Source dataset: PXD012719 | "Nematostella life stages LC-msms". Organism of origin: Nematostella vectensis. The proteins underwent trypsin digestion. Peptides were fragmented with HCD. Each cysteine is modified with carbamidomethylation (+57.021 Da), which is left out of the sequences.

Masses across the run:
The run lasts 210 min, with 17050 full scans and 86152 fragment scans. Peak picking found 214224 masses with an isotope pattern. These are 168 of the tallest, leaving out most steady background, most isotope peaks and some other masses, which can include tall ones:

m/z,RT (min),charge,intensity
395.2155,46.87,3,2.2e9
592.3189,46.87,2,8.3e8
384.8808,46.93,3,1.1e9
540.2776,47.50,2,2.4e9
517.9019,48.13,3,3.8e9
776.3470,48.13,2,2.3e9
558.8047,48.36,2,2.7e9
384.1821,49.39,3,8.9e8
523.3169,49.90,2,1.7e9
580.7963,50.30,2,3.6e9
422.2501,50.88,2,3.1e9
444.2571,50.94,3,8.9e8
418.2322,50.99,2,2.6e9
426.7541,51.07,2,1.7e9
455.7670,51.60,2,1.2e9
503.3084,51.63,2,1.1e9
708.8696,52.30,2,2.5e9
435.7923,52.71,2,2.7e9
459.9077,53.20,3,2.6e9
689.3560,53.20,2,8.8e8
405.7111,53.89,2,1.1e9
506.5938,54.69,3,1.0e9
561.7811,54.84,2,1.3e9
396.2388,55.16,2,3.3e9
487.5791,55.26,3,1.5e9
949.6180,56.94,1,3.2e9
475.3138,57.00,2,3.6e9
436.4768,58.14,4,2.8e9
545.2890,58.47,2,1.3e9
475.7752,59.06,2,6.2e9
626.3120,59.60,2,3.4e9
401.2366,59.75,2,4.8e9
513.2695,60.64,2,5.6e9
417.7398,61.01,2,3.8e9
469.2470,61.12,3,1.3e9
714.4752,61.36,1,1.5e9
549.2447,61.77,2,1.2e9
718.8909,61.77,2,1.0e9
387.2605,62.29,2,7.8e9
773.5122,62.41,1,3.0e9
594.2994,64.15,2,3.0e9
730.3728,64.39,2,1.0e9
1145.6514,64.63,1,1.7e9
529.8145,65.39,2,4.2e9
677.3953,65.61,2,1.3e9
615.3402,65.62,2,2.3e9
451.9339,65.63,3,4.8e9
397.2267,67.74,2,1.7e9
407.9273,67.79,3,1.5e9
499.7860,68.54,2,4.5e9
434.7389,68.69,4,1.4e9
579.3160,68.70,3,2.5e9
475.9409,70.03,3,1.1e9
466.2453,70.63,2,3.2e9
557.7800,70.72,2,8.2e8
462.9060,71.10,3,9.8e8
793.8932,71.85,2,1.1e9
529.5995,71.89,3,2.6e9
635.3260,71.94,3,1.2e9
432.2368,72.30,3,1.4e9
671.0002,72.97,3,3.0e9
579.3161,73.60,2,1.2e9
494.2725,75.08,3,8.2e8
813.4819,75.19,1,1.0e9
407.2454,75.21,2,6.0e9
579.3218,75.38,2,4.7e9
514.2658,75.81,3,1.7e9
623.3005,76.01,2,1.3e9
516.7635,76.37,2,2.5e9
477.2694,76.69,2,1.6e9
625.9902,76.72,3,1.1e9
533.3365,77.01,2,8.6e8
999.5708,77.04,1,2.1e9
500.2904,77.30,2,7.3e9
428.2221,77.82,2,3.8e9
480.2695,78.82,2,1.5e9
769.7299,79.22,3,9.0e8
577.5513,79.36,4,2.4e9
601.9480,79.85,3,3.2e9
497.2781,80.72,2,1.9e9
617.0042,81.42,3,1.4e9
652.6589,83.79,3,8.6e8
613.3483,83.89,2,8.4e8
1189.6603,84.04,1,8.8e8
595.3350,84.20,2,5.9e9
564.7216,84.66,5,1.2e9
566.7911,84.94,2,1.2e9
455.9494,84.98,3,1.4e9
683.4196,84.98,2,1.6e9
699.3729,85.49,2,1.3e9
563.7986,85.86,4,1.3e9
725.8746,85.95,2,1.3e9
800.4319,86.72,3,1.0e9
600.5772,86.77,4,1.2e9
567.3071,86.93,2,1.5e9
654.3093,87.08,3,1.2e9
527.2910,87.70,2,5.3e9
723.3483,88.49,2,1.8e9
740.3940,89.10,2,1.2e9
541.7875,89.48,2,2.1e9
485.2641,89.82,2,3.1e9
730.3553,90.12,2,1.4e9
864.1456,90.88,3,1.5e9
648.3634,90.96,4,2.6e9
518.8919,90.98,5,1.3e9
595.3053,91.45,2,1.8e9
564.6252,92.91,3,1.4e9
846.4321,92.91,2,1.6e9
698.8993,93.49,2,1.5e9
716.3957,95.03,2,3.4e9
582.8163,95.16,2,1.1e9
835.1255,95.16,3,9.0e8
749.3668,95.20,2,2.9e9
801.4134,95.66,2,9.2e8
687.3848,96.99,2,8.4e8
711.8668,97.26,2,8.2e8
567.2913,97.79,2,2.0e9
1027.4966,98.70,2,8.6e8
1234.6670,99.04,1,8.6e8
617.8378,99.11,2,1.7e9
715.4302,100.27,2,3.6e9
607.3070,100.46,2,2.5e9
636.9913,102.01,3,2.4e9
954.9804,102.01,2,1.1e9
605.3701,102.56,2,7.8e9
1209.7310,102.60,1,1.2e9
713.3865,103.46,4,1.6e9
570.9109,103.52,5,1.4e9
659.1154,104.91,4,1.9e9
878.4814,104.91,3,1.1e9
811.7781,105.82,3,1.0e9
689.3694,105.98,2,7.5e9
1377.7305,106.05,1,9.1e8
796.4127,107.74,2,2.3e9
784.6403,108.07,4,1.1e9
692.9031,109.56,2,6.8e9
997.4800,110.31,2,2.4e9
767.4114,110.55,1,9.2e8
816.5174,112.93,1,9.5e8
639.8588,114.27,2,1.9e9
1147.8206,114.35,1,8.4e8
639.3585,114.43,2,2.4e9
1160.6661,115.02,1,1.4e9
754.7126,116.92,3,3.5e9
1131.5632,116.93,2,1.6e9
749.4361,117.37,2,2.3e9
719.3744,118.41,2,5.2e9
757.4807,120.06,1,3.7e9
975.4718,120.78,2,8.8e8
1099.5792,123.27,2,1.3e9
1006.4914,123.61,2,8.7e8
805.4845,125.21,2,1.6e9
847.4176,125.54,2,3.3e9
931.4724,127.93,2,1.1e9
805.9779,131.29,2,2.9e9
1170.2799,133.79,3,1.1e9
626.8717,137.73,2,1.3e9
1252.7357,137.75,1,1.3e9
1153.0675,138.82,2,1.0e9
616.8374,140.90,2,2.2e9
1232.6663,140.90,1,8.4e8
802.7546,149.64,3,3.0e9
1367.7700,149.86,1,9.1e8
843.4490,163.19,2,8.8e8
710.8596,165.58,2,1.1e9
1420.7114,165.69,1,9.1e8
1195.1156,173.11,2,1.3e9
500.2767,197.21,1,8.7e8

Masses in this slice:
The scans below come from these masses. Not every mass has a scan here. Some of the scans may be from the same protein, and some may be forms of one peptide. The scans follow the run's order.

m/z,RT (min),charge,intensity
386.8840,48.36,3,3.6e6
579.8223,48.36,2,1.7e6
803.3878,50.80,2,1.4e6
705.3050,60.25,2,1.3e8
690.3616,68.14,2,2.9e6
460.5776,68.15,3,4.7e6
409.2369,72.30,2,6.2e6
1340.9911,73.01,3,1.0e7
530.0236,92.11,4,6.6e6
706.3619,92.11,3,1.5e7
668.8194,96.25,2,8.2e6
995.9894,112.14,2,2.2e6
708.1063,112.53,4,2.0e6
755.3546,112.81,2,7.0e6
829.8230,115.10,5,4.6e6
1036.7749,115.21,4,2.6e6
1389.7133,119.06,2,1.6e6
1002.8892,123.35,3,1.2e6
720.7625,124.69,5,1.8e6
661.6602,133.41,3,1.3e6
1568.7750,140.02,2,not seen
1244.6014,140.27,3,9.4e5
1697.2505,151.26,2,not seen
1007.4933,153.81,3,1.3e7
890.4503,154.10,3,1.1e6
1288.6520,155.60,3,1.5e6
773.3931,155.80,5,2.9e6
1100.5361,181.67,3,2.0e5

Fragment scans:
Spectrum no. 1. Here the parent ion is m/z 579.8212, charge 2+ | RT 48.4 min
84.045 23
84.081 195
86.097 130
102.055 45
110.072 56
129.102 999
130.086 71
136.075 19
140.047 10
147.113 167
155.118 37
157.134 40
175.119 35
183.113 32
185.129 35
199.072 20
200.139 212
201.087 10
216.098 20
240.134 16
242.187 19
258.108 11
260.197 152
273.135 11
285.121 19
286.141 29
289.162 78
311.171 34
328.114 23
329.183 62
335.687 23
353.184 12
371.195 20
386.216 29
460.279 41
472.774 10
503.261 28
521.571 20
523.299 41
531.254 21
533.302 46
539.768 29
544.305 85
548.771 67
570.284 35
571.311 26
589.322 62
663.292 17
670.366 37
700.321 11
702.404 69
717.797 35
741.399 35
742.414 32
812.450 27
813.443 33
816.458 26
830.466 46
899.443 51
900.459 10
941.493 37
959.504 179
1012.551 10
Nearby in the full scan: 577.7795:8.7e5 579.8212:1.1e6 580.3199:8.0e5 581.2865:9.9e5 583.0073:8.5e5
Match: AKEQIEAEIK
Assignment confidence: 99%
Could also be: none
Ions assigned:
84.05 → imm E-18
84.08 → imm K-17
86.10 → imm L/I
102.06 → imm E
129.10 → y1-18
130.09 → y1-17
147.11 → y1
183.11 → b2-17
200.14 → b2
242.19 → y2-18
260.20 → y2
311.17 → b3-18
329.18 → b3
353.18 → internal EQI-18
371.20 → internal EQI
460.28 → y4
544.31 → y9^2
571.31 → precursor-17^2
589.32 → y5
702.40 → y6
812.45 → y7-18
813.44 → y7-17
830.47 → y7
899.44 → b8
941.49 → y8-18
959.50 → y8

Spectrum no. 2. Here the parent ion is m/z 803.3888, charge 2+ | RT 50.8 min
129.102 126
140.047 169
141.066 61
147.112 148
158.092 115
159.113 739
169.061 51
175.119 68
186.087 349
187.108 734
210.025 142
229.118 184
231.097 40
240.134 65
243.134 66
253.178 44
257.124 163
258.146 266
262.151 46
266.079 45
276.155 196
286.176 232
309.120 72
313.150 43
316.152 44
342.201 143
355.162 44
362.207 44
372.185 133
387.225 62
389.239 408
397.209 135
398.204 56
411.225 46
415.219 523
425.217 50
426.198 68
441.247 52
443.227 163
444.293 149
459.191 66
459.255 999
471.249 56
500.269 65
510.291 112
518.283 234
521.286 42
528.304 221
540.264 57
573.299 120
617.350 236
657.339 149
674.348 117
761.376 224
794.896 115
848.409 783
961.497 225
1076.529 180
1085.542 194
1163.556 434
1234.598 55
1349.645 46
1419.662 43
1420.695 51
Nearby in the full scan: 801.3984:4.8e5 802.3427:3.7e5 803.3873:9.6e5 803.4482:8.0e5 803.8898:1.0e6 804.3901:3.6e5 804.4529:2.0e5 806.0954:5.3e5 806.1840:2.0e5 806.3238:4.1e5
Match: SVANASDISSTNPGGTK
Assignment confidence: 99%
Could also be: none
Ions assigned:
129.10 → y1-18
147.11 → y1
158.09 → internal AN-28
159.11 → a2
186.09 → internal AN
187.11 → b2
229.12 → internal DI
240.13 → b3-18
257.12 → internal ANA
258.15 → b3
313.15 → internal TNP
316.15 → internal SDI
355.16 → b4-17
362.21 → y4
372.19 → b4
425.22 → b5-18
426.20 → b5-17
441.25 → y5-18
443.23 → b5
459.26 → y5
573.30 → y6
674.35 → y7
761.38 → y8
848.41 → y9
961.50 → y10
1076.53 → y11
1163.56 → y12
1234.60 → y13
1419.66 → y15

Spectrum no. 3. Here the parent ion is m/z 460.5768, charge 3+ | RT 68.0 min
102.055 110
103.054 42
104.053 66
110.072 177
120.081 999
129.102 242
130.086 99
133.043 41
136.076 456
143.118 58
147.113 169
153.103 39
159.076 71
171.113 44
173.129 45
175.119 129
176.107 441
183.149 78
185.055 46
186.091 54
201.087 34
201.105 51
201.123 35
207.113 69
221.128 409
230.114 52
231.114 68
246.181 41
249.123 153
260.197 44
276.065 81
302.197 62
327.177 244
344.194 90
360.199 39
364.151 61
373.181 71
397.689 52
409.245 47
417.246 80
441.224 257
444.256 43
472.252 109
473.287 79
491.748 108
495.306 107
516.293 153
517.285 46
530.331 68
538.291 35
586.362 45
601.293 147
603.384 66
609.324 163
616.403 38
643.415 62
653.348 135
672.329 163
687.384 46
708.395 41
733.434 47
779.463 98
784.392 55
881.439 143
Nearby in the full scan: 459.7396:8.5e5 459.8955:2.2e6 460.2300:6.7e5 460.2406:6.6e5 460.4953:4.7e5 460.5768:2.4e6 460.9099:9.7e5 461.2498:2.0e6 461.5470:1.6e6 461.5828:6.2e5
Match: RDTVEAVAEYVK
Assignment confidence: 99%
Could also be: none
Ions assigned:
102.06 → imm E
129.10 → y1-18
130.09 → y1-17
136.08 → imm Y
147.11 → y1
246.18 → y2
364.15 → internal AEY
373.18 → b3
409.25 → y3
444.26 → a4
472.25 → b4
538.29 → y4
601.29 → b5
609.32 → y5
672.33 → b6
708.40 → y6
Probable second peptide in the scan: FTFTPMHGVGQR (3+), giving y1 175.12, b2 249.12, y3 360.20, y6 653.35, y7 784.39, y8 881.44

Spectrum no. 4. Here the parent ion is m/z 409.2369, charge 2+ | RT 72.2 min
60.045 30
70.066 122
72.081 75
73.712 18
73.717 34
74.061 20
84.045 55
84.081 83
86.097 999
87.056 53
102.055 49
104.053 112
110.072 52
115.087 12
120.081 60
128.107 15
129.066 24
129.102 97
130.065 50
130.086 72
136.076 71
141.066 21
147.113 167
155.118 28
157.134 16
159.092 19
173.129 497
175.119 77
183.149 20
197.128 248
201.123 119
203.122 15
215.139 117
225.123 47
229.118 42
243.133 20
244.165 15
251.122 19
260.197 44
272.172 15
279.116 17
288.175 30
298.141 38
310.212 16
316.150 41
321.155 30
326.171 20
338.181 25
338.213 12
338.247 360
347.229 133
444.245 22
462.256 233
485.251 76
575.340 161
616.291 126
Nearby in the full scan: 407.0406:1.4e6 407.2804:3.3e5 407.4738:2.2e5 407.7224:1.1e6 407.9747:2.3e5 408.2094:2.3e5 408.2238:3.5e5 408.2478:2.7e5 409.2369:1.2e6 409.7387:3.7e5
Match: ELLDSLK
Assignment confidence: 98%
Could also be: none
Ions assigned:
60.05 → imm S
84.05 → imm E-18
84.08 → imm K-17
86.10 → imm L/I
102.06 → a1
129.10 → y1-18
130.09 → y1-17
147.11 → y1
173.13 → internal SL-28
201.12 → internal SL
215.14 → a2
225.12 → b2-18
229.12 → internal LD
243.13 → b2
260.20 → y2
288.18 → y5^2
298.14 → internal LDS-18
316.15 → internal LDS
347.23 → y3
444.25 → y4-18
462.26 → y4
575.34 → y5

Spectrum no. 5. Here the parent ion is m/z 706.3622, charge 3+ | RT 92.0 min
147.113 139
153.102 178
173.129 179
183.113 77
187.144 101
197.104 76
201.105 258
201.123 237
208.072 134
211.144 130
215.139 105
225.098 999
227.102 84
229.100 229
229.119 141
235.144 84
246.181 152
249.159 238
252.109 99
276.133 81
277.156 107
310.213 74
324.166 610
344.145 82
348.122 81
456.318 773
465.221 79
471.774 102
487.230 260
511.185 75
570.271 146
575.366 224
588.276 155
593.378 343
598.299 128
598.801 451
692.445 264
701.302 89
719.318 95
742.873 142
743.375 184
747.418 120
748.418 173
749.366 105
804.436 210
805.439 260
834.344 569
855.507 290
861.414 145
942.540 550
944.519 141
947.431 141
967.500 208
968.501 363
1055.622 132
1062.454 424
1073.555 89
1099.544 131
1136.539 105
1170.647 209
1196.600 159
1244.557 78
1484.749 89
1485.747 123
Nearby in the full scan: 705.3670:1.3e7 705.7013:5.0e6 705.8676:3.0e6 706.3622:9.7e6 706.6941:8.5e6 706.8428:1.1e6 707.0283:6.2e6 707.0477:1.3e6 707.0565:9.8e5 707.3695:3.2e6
Match: SHVYTMDIDLSYVHPIVK
Assignment confidence: 99%
Could also be: none
Ions assigned:
147.11 → y1
173.13 → internal LS-28
183.11 → internal LS-18
197.10 → a2
201.12 → internal LS
211.14 → internal PI
225.10 → b2
229.12 → internal DI
246.18 → y2
310.21 → internal PIV
324.17 → b3
344.15 → internal DID
348.12 → internal TMD
456.32 → y4
471.77 → y8^2
487.23 → b4
511.19 → internal YTMD
570.27 → b5-18
588.28 → b5
593.38 → y5
692.45 → y6
701.30 → b6-18
719.32 → b6
834.34 → b7
855.51 → y7
942.54 → y8
947.43 → b8
1055.62 → y9
1062.45 → b9
1170.65 → y10
1244.56 → b11-18

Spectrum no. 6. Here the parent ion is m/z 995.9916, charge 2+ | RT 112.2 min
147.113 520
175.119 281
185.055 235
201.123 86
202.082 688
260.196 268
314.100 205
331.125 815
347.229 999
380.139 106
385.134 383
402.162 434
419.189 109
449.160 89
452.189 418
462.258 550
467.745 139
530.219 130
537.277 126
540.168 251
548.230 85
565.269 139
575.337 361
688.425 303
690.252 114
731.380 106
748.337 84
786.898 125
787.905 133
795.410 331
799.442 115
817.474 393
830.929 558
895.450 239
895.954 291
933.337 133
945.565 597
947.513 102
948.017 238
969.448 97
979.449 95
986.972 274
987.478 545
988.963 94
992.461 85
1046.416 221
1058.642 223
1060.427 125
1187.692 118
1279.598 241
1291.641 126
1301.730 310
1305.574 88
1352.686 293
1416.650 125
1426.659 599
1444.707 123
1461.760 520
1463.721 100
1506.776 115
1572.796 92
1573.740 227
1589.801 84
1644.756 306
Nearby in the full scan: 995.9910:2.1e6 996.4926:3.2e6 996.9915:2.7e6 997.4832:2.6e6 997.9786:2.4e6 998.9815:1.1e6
Against scan 4, the neutral mass is about 1173.51 Da heavier. Recurring here: scan 4's y1, y2, y3, y4 and y5. Shifted by that mass: scan 4's b2 to 1416.65 (b12 here).
Match: SNEAQCNEIKELLDSLK
Assignment confidence: 99%
Could also be: none
Ions assigned:
147.11 → y1
185.06 → b2-17
201.12 → internal SL
202.08 → b2
260.20 → y2
314.10 → b3-17
331.13 → b3
347.23 → y3
385.13 → b4-17
402.16 → b4
462.26 → y4
530.22 → b5
575.34 → y5
688.43 → y6
690.25 → b6
731.38 → y12^2
786.90 → y13-17^2
795.41 → y13^2
799.44 → y7-18
817.47 → y7
830.93 → y14^2
895.45 → y15^2
895.95 → y15^2 M+1
933.34 → b8
945.57 → y8
986.97 → precursor-18^2
987.48 → precursor-17^2
1046.42 → b9
1058.64 → y9
1187.69 → y10
1301.73 → y11
1416.65 → b12
1461.76 → y12
1572.80 → y13-17
1589.80 → y13
1644.76 → b14

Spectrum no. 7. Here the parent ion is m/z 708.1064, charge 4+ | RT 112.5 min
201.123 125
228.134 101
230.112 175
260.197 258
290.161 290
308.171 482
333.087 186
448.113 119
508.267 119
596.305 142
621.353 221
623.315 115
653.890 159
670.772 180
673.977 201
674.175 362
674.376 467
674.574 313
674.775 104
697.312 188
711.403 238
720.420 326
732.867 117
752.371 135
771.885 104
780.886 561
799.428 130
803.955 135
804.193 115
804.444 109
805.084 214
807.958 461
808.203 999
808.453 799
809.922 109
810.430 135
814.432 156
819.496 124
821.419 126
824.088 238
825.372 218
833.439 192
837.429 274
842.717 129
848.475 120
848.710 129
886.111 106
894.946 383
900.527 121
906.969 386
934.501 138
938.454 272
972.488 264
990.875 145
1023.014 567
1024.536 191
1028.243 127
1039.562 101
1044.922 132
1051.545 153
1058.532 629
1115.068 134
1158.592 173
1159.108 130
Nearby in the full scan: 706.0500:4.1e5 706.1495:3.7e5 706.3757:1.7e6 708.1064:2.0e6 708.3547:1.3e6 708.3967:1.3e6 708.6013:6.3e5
Match: TAGEGPSLATMFEDDRHLQGVIQSIR isolated at M+1
Assignment confidence: 99%
Could also be: none
Ions assigned:
230.11 → b3
653.89 → y11^2
711.40 → y12^2
805.08 → y21^3
824.09 → y22^3
833.44 → y14^2
886.11 → y24^3
900.53 → y8
906.97 → y15^2
972.49 → y16^2
1023.01 → y17^2
1058.53 → y18^2
1115.07 → y19^2
1158.59 → y20^2

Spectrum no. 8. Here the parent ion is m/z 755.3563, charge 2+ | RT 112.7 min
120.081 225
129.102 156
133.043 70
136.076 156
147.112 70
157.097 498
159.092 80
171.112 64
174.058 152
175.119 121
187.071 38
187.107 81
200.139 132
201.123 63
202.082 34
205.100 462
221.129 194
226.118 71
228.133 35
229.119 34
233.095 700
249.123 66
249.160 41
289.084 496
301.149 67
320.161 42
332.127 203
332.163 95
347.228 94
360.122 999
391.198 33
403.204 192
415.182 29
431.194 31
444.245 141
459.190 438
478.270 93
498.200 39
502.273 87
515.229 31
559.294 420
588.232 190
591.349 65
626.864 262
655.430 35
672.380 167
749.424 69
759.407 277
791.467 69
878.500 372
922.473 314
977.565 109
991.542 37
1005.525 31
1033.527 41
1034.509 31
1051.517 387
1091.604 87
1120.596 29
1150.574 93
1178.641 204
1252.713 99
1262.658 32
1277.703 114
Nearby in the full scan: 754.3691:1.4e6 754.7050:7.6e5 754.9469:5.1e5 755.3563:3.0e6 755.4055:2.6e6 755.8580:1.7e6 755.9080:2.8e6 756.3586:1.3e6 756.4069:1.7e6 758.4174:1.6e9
Match: [Acetyl]-MDAVEYSIGVNNR
Assignment confidence: 99%
Could also be: none
Ions assigned:
129.10 → internal GV-28
136.08 → imm Y
157.10 → internal GV
171.11 → internal AV
174.06 → b1
175.12 → y1
187.07 → internal DA
201.12 → internal SI
229.12 → internal VE
289.08 → b2
332.13 → a3
360.12 → b3
403.20 → y3
415.18 → internal DAVE
431.19 → a4
459.19 → b4
502.27 → y4
559.29 → y5
588.23 → b5
672.38 → y6
759.41 → y7
922.47 → y8
1051.52 → y9
1150.57 → y10

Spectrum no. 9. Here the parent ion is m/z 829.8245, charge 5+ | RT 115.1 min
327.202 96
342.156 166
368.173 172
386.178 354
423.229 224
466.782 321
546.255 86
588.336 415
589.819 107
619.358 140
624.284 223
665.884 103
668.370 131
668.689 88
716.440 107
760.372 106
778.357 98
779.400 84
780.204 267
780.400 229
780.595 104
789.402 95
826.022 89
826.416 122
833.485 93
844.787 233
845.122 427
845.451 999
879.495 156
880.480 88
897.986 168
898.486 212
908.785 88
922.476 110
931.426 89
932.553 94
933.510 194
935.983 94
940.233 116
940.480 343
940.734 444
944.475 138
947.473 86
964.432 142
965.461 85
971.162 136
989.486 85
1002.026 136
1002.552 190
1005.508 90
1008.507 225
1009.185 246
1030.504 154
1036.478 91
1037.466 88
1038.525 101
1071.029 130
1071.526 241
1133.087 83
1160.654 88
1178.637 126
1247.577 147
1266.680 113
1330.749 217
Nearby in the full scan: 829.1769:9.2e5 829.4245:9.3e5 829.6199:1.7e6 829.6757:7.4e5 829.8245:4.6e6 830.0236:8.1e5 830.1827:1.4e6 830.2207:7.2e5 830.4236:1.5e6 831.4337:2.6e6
Match: FTHPGDYLVVEDTHPGIYVHAGFGLLEGLEYKPVGTSK isolated at M+2
Assignment confidence: 90%
Could also be: none
Ions assigned:
368.17 → b3-18
386.18 → b3
546.26 → internal PGDYL
588.34 → y6
589.82 → y11^2
668.37 → y19^3
716.44 → y7
826.02 → precursor-17^5
844.79 → y24^3
845.12 → y24^3 M+1
845.45 → y24^3 M+2
879.50 → y8
897.99 → y17^2
898.49 → y17^2 M+1
931.43 → b8
933.51 → y18^2
1002.03 → y19^2
1005.51 → y28^3
1030.50 → b9
1038.53 → y29^3
1071.03 → b19^2
1071.53 → b19^2 M+1
1133.09 → y21^2
1160.65 → y11-18
1178.64 → y11
1266.68 → y24^2

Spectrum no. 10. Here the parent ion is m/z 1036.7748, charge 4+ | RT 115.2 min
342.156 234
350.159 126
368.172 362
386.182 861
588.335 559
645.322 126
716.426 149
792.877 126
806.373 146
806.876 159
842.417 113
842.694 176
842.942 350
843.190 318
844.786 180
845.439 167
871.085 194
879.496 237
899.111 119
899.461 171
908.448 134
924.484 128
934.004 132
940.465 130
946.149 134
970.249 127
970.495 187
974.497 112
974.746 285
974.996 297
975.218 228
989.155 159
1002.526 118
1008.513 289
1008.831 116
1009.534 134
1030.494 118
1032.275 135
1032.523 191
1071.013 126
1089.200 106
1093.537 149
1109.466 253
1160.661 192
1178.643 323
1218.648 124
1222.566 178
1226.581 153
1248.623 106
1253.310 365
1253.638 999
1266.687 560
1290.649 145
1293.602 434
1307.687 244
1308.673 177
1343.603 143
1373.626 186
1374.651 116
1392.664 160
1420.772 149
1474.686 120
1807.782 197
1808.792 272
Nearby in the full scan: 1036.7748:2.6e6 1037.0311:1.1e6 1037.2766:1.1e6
Match: FTHPGDYLVVEDTHPGIYVHAGFGLLEGLEYKPVGTSK isolated at M+1
Assignment confidence: 90%
Could also be: none
Ions assigned:
368.17 → b3-18
386.18 → b3
588.34 → y6
645.32 → internal PGDYLV
716.43 → y7
806.37 → b14^2
806.88 → b14^2 M+1
844.79 → y24^3
879.50 → y8
908.45 → b25^3
924.48 → y18-18^2
946.15 → b26^3
974.50 → y36^4
974.75 → y36^4 M+1
975.00 → y36^4 M+2
989.16 → b27^3
1030.49 → b9
1032.28 → precursor-17^4
1032.52 → precursor-17^4 M+1
1071.01 → b19^2
1178.64 → y11
1253.31 → y35^3
1253.64 → y35^3 M+1
1266.69 → y24^2
1290.65 → y12-17
1307.69 → y12
1373.63 → b12
1420.77 → y13
1474.69 → b13

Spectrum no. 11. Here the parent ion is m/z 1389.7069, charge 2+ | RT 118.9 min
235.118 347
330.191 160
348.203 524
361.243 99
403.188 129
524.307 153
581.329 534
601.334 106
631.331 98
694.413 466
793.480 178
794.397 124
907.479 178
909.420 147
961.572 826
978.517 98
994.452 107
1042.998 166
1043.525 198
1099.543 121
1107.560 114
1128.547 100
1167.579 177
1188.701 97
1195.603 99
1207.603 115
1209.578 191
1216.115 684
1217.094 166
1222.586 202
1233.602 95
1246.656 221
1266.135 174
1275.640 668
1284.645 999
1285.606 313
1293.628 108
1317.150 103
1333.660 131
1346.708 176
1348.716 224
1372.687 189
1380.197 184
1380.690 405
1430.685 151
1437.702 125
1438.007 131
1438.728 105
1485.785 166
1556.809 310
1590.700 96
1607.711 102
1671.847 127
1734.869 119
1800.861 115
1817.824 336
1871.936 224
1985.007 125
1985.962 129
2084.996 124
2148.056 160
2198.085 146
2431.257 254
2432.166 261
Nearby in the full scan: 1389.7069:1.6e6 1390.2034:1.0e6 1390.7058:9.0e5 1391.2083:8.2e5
Match: LPHPWYIAEDAHCNLPAVLGYLTK
Assignment confidence: 99%
Could also be: none
Ions assigned:
235.12 → internal PH
330.19 → b3-18
348.20 → b3
361.24 → y3
524.31 → y4
581.33 → y5
601.33 → internal PAVLGY
631.33 → b5
694.41 → y6
793.48 → y7
794.40 → b6
907.48 → b7
909.42 → b15^2
961.57 → y9
978.52 → b8
1043.00 → b18^2
1099.54 → b19^2
1107.56 → b9
1167.58 → y20^2
1188.70 → y11
1207.60 → y21-17^2
1209.58 → b21^2
1216.12 → y21^2
1222.59 → b10
1266.14 → b22^2
1284.65 → y22^2
1293.63 → b11
1348.72 → y12
1380.69 → precursor-18^2
1430.69 → b12
1485.79 → y13
1556.81 → y14
1590.70 → b13
1671.85 → y15
1817.82 → b15
1871.94 → y17
1985.01 → y18
2085.00 → b18
2148.06 → y19
2198.09 → b19

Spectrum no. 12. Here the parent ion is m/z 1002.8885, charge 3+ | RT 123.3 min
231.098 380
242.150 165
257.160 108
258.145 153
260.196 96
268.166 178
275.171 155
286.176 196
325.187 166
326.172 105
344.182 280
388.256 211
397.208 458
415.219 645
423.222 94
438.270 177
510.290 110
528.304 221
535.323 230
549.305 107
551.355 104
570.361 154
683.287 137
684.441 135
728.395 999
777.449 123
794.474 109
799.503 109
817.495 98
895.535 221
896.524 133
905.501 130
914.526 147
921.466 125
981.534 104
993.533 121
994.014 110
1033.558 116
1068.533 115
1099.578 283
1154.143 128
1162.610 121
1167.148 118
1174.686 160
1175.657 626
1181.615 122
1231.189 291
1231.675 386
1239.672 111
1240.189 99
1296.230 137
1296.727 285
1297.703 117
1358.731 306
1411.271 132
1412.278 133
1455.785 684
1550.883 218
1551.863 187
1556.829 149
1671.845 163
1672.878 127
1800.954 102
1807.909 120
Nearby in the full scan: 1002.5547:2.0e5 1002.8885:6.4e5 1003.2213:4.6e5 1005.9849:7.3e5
Match: AITEIQPLNLLKDTPPVEQQELFIQK isolated at M+1
Assignment confidence: 98%
Could also be: none
Ions assigned:
231.10 → internal TE
242.15 → internal IQ
257.16 → y2-18
258.15 → y2-17
268.17 → y4^2
275.17 → y2
286.18 → b3
325.19 → internal PLN
326.17 → internal PVE
344.18 → internal ITE
388.26 → y3
397.21 → b4-18
415.22 → b4
423.22 → internal PPVE
438.27 → internal PLNL
510.29 → b5-18
528.30 → b5
535.32 → y4
551.36 → internal PLNLL
728.40 → y12^2
777.45 → y6
905.50 → y7
1033.56 → y8
1162.61 → y9
1167.15 → y20-17^2
1175.66 → y20^2
1239.67 → y21^2
1296.23 → y22^2
1296.73 → y22^2 M+1
1358.73 → y11
1411.27 → y24^2
1455.79 → y12
1550.88 → b14
1556.83 → y13
1671.85 → y14

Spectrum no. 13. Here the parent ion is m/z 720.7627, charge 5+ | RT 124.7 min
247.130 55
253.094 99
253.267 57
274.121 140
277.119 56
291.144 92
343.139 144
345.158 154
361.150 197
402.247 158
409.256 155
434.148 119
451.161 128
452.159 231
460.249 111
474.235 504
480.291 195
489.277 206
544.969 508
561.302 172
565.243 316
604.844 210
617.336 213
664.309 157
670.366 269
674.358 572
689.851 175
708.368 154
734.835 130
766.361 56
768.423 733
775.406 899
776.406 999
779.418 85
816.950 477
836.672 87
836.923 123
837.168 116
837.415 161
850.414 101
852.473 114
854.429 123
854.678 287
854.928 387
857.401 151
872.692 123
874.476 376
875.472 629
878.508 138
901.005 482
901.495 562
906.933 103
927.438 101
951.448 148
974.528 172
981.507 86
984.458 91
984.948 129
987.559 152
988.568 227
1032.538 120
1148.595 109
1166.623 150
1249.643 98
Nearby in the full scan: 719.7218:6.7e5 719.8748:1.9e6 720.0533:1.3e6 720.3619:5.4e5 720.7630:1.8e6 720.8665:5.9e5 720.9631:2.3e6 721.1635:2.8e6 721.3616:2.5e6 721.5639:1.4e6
Match: NAASFNDEKYFIHDFPAPPVMYLDYLRPIR
Assignment confidence: 90%
Could also be: none
Ions assigned:
409.26 → y6^2
544.97 → y13^3
604.84 → y9^2
670.37 → y10^2
768.42 → y12^2
816.95 → y13^2
852.47 → y14^2
901.01 → y15^2
974.53 → y16^2
984.46 → b17^2
1148.60 → y19-17^2

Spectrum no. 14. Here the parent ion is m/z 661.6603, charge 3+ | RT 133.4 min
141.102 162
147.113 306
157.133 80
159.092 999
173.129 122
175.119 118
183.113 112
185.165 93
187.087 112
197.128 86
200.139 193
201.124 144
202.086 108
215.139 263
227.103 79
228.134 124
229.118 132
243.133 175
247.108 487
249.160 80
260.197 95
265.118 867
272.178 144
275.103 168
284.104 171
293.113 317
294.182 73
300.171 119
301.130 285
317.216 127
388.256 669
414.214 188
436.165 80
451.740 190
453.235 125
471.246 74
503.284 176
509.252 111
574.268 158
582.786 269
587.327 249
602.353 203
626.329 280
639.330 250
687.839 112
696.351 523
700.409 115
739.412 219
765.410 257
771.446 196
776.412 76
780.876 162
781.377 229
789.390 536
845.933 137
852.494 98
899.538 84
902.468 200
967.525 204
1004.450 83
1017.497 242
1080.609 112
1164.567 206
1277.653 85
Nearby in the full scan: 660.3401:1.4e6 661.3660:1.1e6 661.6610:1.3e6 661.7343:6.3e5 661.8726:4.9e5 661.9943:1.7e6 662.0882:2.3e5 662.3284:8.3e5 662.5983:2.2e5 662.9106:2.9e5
Match: EYLWNLFDHYVDAGLK
Assignment confidence: 99%
Could also be: none
Ions assigned:
147.11 → y1
159.09 → imm W
200.14 → internal NL-28
228.13 → internal NL
260.20 → y2
265.12 → a2
272.18 → internal LW-28
275.10 → b2-18
293.11 → b2
300.17 → internal LW
301.13 → internal WN
317.22 → y3
388.26 → y4
414.21 → internal LWN
451.74 → y8^2
503.28 → y5
509.25 → y9^2
574.27 → b4-18
582.79 → y10^2
602.35 → y6
639.33 → y11^2
687.84 → y12-17^2
696.35 → y12^2
765.41 → y7
780.88 → y13-17^2
781.38 → y13-17^2 M+1
789.39 → y13^2
845.93 → y14^2
902.47 → y8
1017.50 → y9
1164.57 → y10
1277.65 → y11

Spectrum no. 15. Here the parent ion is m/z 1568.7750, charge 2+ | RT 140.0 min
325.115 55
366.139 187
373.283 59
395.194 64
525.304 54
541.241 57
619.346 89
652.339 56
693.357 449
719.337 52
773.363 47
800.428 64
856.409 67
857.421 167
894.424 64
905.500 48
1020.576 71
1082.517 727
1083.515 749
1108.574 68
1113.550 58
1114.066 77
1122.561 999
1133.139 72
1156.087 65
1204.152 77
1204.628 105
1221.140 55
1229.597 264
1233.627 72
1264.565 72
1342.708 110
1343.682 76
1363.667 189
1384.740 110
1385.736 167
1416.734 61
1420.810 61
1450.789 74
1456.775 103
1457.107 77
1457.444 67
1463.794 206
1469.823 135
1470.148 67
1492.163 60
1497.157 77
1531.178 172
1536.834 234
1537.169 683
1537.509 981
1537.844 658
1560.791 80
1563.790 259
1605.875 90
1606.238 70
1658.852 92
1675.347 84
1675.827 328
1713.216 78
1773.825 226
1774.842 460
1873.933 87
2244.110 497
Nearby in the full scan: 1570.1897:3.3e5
Match: QTVTISGLFAQDVPN[Deamidated]GYLFPEYPSSFQK isolated at M+2
Assignment confidence: 60%
Could also be: none of these (40%)
Ions assigned:
525.30 → b5-18
693.36 → y6
856.41 → y7
1082.52 → y9
1083.52 → y9 M+1
1229.60 → y10
1342.71 → b13-18
1343.68 → b13-17
1774.84 → y15
1873.93 → y16

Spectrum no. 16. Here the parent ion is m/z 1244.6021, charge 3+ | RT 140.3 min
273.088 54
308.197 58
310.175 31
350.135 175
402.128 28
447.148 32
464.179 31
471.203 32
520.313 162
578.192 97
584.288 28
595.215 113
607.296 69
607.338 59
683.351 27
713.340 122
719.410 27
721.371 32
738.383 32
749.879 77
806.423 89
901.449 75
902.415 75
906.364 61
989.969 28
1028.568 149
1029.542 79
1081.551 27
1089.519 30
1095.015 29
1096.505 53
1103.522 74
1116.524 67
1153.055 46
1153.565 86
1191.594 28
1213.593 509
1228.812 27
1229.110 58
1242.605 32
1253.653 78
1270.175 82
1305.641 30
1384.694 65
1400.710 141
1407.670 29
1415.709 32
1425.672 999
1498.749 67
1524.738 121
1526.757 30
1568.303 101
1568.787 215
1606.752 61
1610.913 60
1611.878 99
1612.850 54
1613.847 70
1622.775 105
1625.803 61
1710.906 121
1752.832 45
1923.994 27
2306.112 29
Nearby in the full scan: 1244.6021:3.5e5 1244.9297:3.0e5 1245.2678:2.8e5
Match: YGEMNPPLPILHMEPQMN[Deamidated]LVPDPSQYMSPLYK isolated at M+1
Assignment confidence: 50%
Could also be: YGEMNPPLPILHMEPQMNLVPDPSQYMSPLYK isolated at M+2 (35%)
Ions assigned for the first candidate:
308.20 → internal PPL
310.18 → y2
350.14 → b3
520.31 → y4
578.19 → b5-17
595.22 → b5
607.30 → y10^2
607.34 → y5
713.34 → y12^2
721.37 → y6-17
738.38 → y6
901.45 → y7
902.42 → b8
989.97 → b17^2
1095.02 → b19-18^2
1116.52 → y9
1153.57 → b20^2
1213.59 → y10
1407.67 → y12-18
1425.67 → y12
1524.74 → y13
1568.79 → y27^2
1622.78 → b14
1625.80 → y28^2
1752.83 → y15
2306.11 → b20

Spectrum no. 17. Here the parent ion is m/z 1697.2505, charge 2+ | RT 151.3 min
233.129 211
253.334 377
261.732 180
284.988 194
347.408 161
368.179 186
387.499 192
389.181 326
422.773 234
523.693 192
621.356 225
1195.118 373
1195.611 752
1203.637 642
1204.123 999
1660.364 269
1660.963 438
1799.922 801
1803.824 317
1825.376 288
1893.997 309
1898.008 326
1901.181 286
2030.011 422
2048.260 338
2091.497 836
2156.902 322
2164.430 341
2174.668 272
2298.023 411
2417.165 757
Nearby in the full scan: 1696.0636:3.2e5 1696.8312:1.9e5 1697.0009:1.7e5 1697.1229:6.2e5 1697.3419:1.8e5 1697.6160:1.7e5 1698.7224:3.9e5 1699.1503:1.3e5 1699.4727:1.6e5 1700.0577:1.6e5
Match: no reliable match

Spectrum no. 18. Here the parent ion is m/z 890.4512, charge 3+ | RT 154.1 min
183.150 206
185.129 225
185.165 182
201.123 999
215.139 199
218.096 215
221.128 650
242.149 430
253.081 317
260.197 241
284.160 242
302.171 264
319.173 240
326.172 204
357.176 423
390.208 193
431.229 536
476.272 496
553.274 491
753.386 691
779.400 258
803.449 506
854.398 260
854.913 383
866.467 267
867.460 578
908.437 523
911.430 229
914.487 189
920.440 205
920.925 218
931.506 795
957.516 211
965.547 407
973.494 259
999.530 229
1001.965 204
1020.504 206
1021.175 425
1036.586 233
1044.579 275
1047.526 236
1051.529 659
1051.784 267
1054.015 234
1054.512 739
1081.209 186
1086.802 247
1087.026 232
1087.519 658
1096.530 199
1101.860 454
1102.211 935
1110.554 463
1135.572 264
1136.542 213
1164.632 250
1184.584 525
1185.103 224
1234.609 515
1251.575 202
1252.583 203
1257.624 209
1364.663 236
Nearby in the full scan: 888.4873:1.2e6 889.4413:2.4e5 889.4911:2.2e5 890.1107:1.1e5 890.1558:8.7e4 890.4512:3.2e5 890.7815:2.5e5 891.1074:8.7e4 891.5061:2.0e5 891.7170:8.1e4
Match: SLTFLDEIQEKIDDIEAESMTIK isolated at M+1
Assignment confidence: 99%
Could also be: none
Ions assigned:
201.12 → b2
260.20 → y2
284.16 → b3-18
302.17 → b3
390.21 → y7^2
431.23 → b4-18
779.40 → y7
908.44 → y8
1047.53 → b9
1054.02 → y18^2
1054.51 → y18^2 M+1
1110.55 → y19^2
1136.54 → y10
1234.61 → y21^2
1251.58 → y11
1252.58 → y11 M+1
1364.66 → y12

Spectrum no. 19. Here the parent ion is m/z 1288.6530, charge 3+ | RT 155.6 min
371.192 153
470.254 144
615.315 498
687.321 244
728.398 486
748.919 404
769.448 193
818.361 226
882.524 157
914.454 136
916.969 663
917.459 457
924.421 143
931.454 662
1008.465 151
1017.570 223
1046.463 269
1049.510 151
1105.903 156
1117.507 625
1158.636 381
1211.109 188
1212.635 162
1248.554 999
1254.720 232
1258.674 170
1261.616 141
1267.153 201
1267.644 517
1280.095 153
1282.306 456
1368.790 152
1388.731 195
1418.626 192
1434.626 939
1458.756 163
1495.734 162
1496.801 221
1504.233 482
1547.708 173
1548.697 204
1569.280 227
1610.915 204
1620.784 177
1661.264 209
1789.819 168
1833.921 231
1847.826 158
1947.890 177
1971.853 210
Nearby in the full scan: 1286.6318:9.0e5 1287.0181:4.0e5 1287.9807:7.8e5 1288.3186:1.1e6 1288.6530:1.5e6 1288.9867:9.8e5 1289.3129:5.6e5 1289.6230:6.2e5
Match: LMLQEIKPSTIIEIGTFTGGNALWMADLMMNHGTK isolated at M+2
Assignment confidence: 70%
Could also be: LMLQEIKPSTIIEIGTFTGGN[Deamidated]ALWMADLMMNHGTK isolated at M+1 (20%)
Ions assigned for the first candidate:
371.19 → internal LQE
615.32 → b5
687.32 → y6
728.40 → b6
748.92 → b13^2
818.36 → y7
931.45 → y8
1046.46 → y9
1117.51 → y10
1248.55 → y11
1254.72 → b11
1282.31 → precursor-17^3
1434.63 → y12
1547.71 → y13
1789.82 → y16
1947.89 → y18

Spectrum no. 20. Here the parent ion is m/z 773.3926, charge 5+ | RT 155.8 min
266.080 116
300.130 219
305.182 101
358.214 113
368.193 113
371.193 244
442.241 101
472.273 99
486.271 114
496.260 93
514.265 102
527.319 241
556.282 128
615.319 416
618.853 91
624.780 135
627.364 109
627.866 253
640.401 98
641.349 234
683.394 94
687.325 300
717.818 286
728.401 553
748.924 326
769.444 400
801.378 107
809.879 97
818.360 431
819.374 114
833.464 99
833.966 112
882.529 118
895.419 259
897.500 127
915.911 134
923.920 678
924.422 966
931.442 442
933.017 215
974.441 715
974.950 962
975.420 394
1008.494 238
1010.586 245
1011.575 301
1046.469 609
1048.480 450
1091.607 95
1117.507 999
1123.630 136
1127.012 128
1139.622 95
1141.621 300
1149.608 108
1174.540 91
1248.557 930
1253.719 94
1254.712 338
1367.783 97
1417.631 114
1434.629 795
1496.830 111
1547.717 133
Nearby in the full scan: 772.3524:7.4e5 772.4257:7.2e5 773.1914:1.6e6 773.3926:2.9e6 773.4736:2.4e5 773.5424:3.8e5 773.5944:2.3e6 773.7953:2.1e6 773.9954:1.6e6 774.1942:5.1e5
Match: LMLQEIKPSTIIEIGTFTGGNALWMADLMMNHGTK isolated at M+1
Assignment confidence: 99%
Could also be: none
Ions assigned:
300.13 → internal GGNA
305.18 → y3
358.21 → b3
371.19 → internal LQE
442.24 → y4
486.27 → b4
556.28 → y5
615.32 → b5
618.85 → b11-18^2
624.78 → y11^2
627.87 → b11^2
641.35 → internal PSTIIE
687.33 → y6
717.82 → y12^2
728.40 → b6
748.92 → b13^2
801.38 → y14-17^2
809.88 → y14^2
818.36 → y7
833.97 → b15^2
895.42 → y16^2
923.92 → y17^2
924.42 → y17^2 M+1
931.44 → y8
974.44 → y18^2
974.95 → y18^2 M+1
1046.47 → y9
1117.51 → y10
1123.63 → b10-18
1127.01 → y21^2
1141.62 → b10
1149.61 → b22-17^2
1174.54 → y22-18^2
1248.56 → y11
1254.71 → b11
1367.78 → b12
1434.63 → y12
1496.83 → b13
1547.72 → y13

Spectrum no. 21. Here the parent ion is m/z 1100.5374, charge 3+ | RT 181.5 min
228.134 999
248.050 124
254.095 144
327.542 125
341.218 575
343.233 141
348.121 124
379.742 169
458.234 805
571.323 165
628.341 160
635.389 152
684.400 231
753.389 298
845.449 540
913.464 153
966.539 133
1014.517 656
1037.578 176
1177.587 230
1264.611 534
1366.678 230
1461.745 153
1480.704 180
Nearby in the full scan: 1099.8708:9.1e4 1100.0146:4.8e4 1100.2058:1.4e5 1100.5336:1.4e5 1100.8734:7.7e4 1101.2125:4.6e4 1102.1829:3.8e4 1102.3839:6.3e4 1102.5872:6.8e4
Match: no reliable match

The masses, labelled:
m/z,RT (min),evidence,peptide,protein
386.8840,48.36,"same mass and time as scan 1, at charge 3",AKEQIEAEIK,Prefoldin subunit 4 (A7SUS0)
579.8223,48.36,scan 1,AKEQIEAEIK,Prefoldin subunit 4 (A7SUS0)
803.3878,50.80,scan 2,SVANASDISSTNPGGTK,Serine/threonine protein phosphatase 2A regulatory subunit (A7RJB0)
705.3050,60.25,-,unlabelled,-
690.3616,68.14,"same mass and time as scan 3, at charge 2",RDTVEAVAEYVK,Uncharacterized protein (A7REY8)
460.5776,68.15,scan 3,RDTVEAVAEYVK,Uncharacterized protein (A7REY8)
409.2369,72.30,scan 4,ELLDSLK,Prefoldin subunit 4 (A7SUS0)
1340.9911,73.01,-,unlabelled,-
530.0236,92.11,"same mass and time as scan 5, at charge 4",SHVYTMDIDLSYVHPIVK,G-protein coupled receptors family 1 profile domain-containing protein (A7RXX4)
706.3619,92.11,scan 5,SHVYTMDIDLSYVHPIVK,G-protein coupled receptors family 1 profile domain-containing protein (A7RXX4)
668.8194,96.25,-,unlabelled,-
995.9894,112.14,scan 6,SNEAQCNEIKELLDSLK,Prefoldin subunit 4 (A7SUS0)
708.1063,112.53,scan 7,TAGEGPSLATMFEDDRHLQGVIQSIR isolated at M+1,AAA+ ATPase domain-containing protein (A7SWW2)
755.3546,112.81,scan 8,[Acetyl]-MDAVEYSIGVNNR,Hyaluronan/mRNA-binding protein domain-containing protein (A7RTY8)
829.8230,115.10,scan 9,FTHPGDYLVVEDTHPGIYVHAGFGLLEGLEYKPVGTSK isolated at M+2,G-protein coupled receptors family 1 profile domain-containing protein (A7RXX4)
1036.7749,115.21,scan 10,FTHPGDYLVVEDTHPGIYVHAGFGLLEGLEYKPVGTSK isolated at M+1,G-protein coupled receptors family 1 profile domain-containing protein (A7RXX4)
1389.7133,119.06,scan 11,LPHPWYIAEDAHCNLPAVLGYLTK,G-protein coupled receptors family 1 profile domain-containing protein (A7RXX4)
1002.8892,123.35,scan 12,AITEIQPLNLLKDTPPVEQQELFIQK isolated at M+1,Serine/threonine protein phosphatase 2A regulatory subunit (A7RJB0)
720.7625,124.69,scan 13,NAASFNDEKYFIHDFPAPPVMYLDYLRPIR,ATP-grasp domain-containing protein (A7SLX8)
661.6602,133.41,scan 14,EYLWNLFDHYVDAGLK,AAA+ ATPase domain-containing protein (A7SWW2)
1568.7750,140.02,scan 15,QTVTISGLFAQDVPN[Deamidated]GYLFPEYPSSFQK isolated at M+2 (uncertain),"ATP-grasp domain-containing protein (A7SLX8), if the peptide is right"
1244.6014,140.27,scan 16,YGEMNPPLPILHMEPQMN[Deamidated]LVPDPSQYMSPLYK isolated at M+1 (uncertain),AAA+ ATPase domain-containing protein (A7SWW2)
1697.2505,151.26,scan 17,unlabelled,-
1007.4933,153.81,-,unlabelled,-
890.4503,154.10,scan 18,SLTFLDEIQEKIDDIEAESMTIK isolated at M+1,AAA+ ATPase domain-containing protein (A7SWW2)
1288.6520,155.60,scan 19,LMLQEIKPSTIIEIGTFTGGNALWMADLMMNHGTK isolated at M+2 (uncertain),G-protein coupled receptors family 1 profile domain-containing protein (A7RXX4)
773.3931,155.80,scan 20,LMLQEIKPSTIIEIGTFTGGNALWMADLMMNHGTK isolated at M+1,G-protein coupled receptors family 1 profile domain-containing protein (A7RXX4)
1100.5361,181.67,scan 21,unlabelled,-

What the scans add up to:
- Scans 1, 4 and 6: 3 peptides of Prefoldin subunit 4 (NEMVEDRAFT_v1g174565, A7SUS0). These scans cover residues 92-118 of its 136 residues.
- Scans 2 and 12: 2 peptides of Serine/threonine protein phosphatase 2A regulatory subunit (NEMVEDRAFT_v1g159439, A7RJB0). These scans cover residues 53-78 and 506-522 of its 526 residues.
- Scans 5, 9, 10, 11, 19 and 20: 4 peptides of G-protein coupled receptors family 1 profile domain-containing protein (NEMVEDRAFT_v1g241447, A7RXX4). These scans cover residues 159-211 and 238-299 of its 674 residues.
- Scans 7, 14, 16 and 18: 4 peptides of AAA+ ATPase domain-containing protein (NEMVEDRAFT_v1g175144, A7SWW2). These scans cover residues 342-367, 499-521, 1681-1696 and 3818-3849 of its 3894 residues.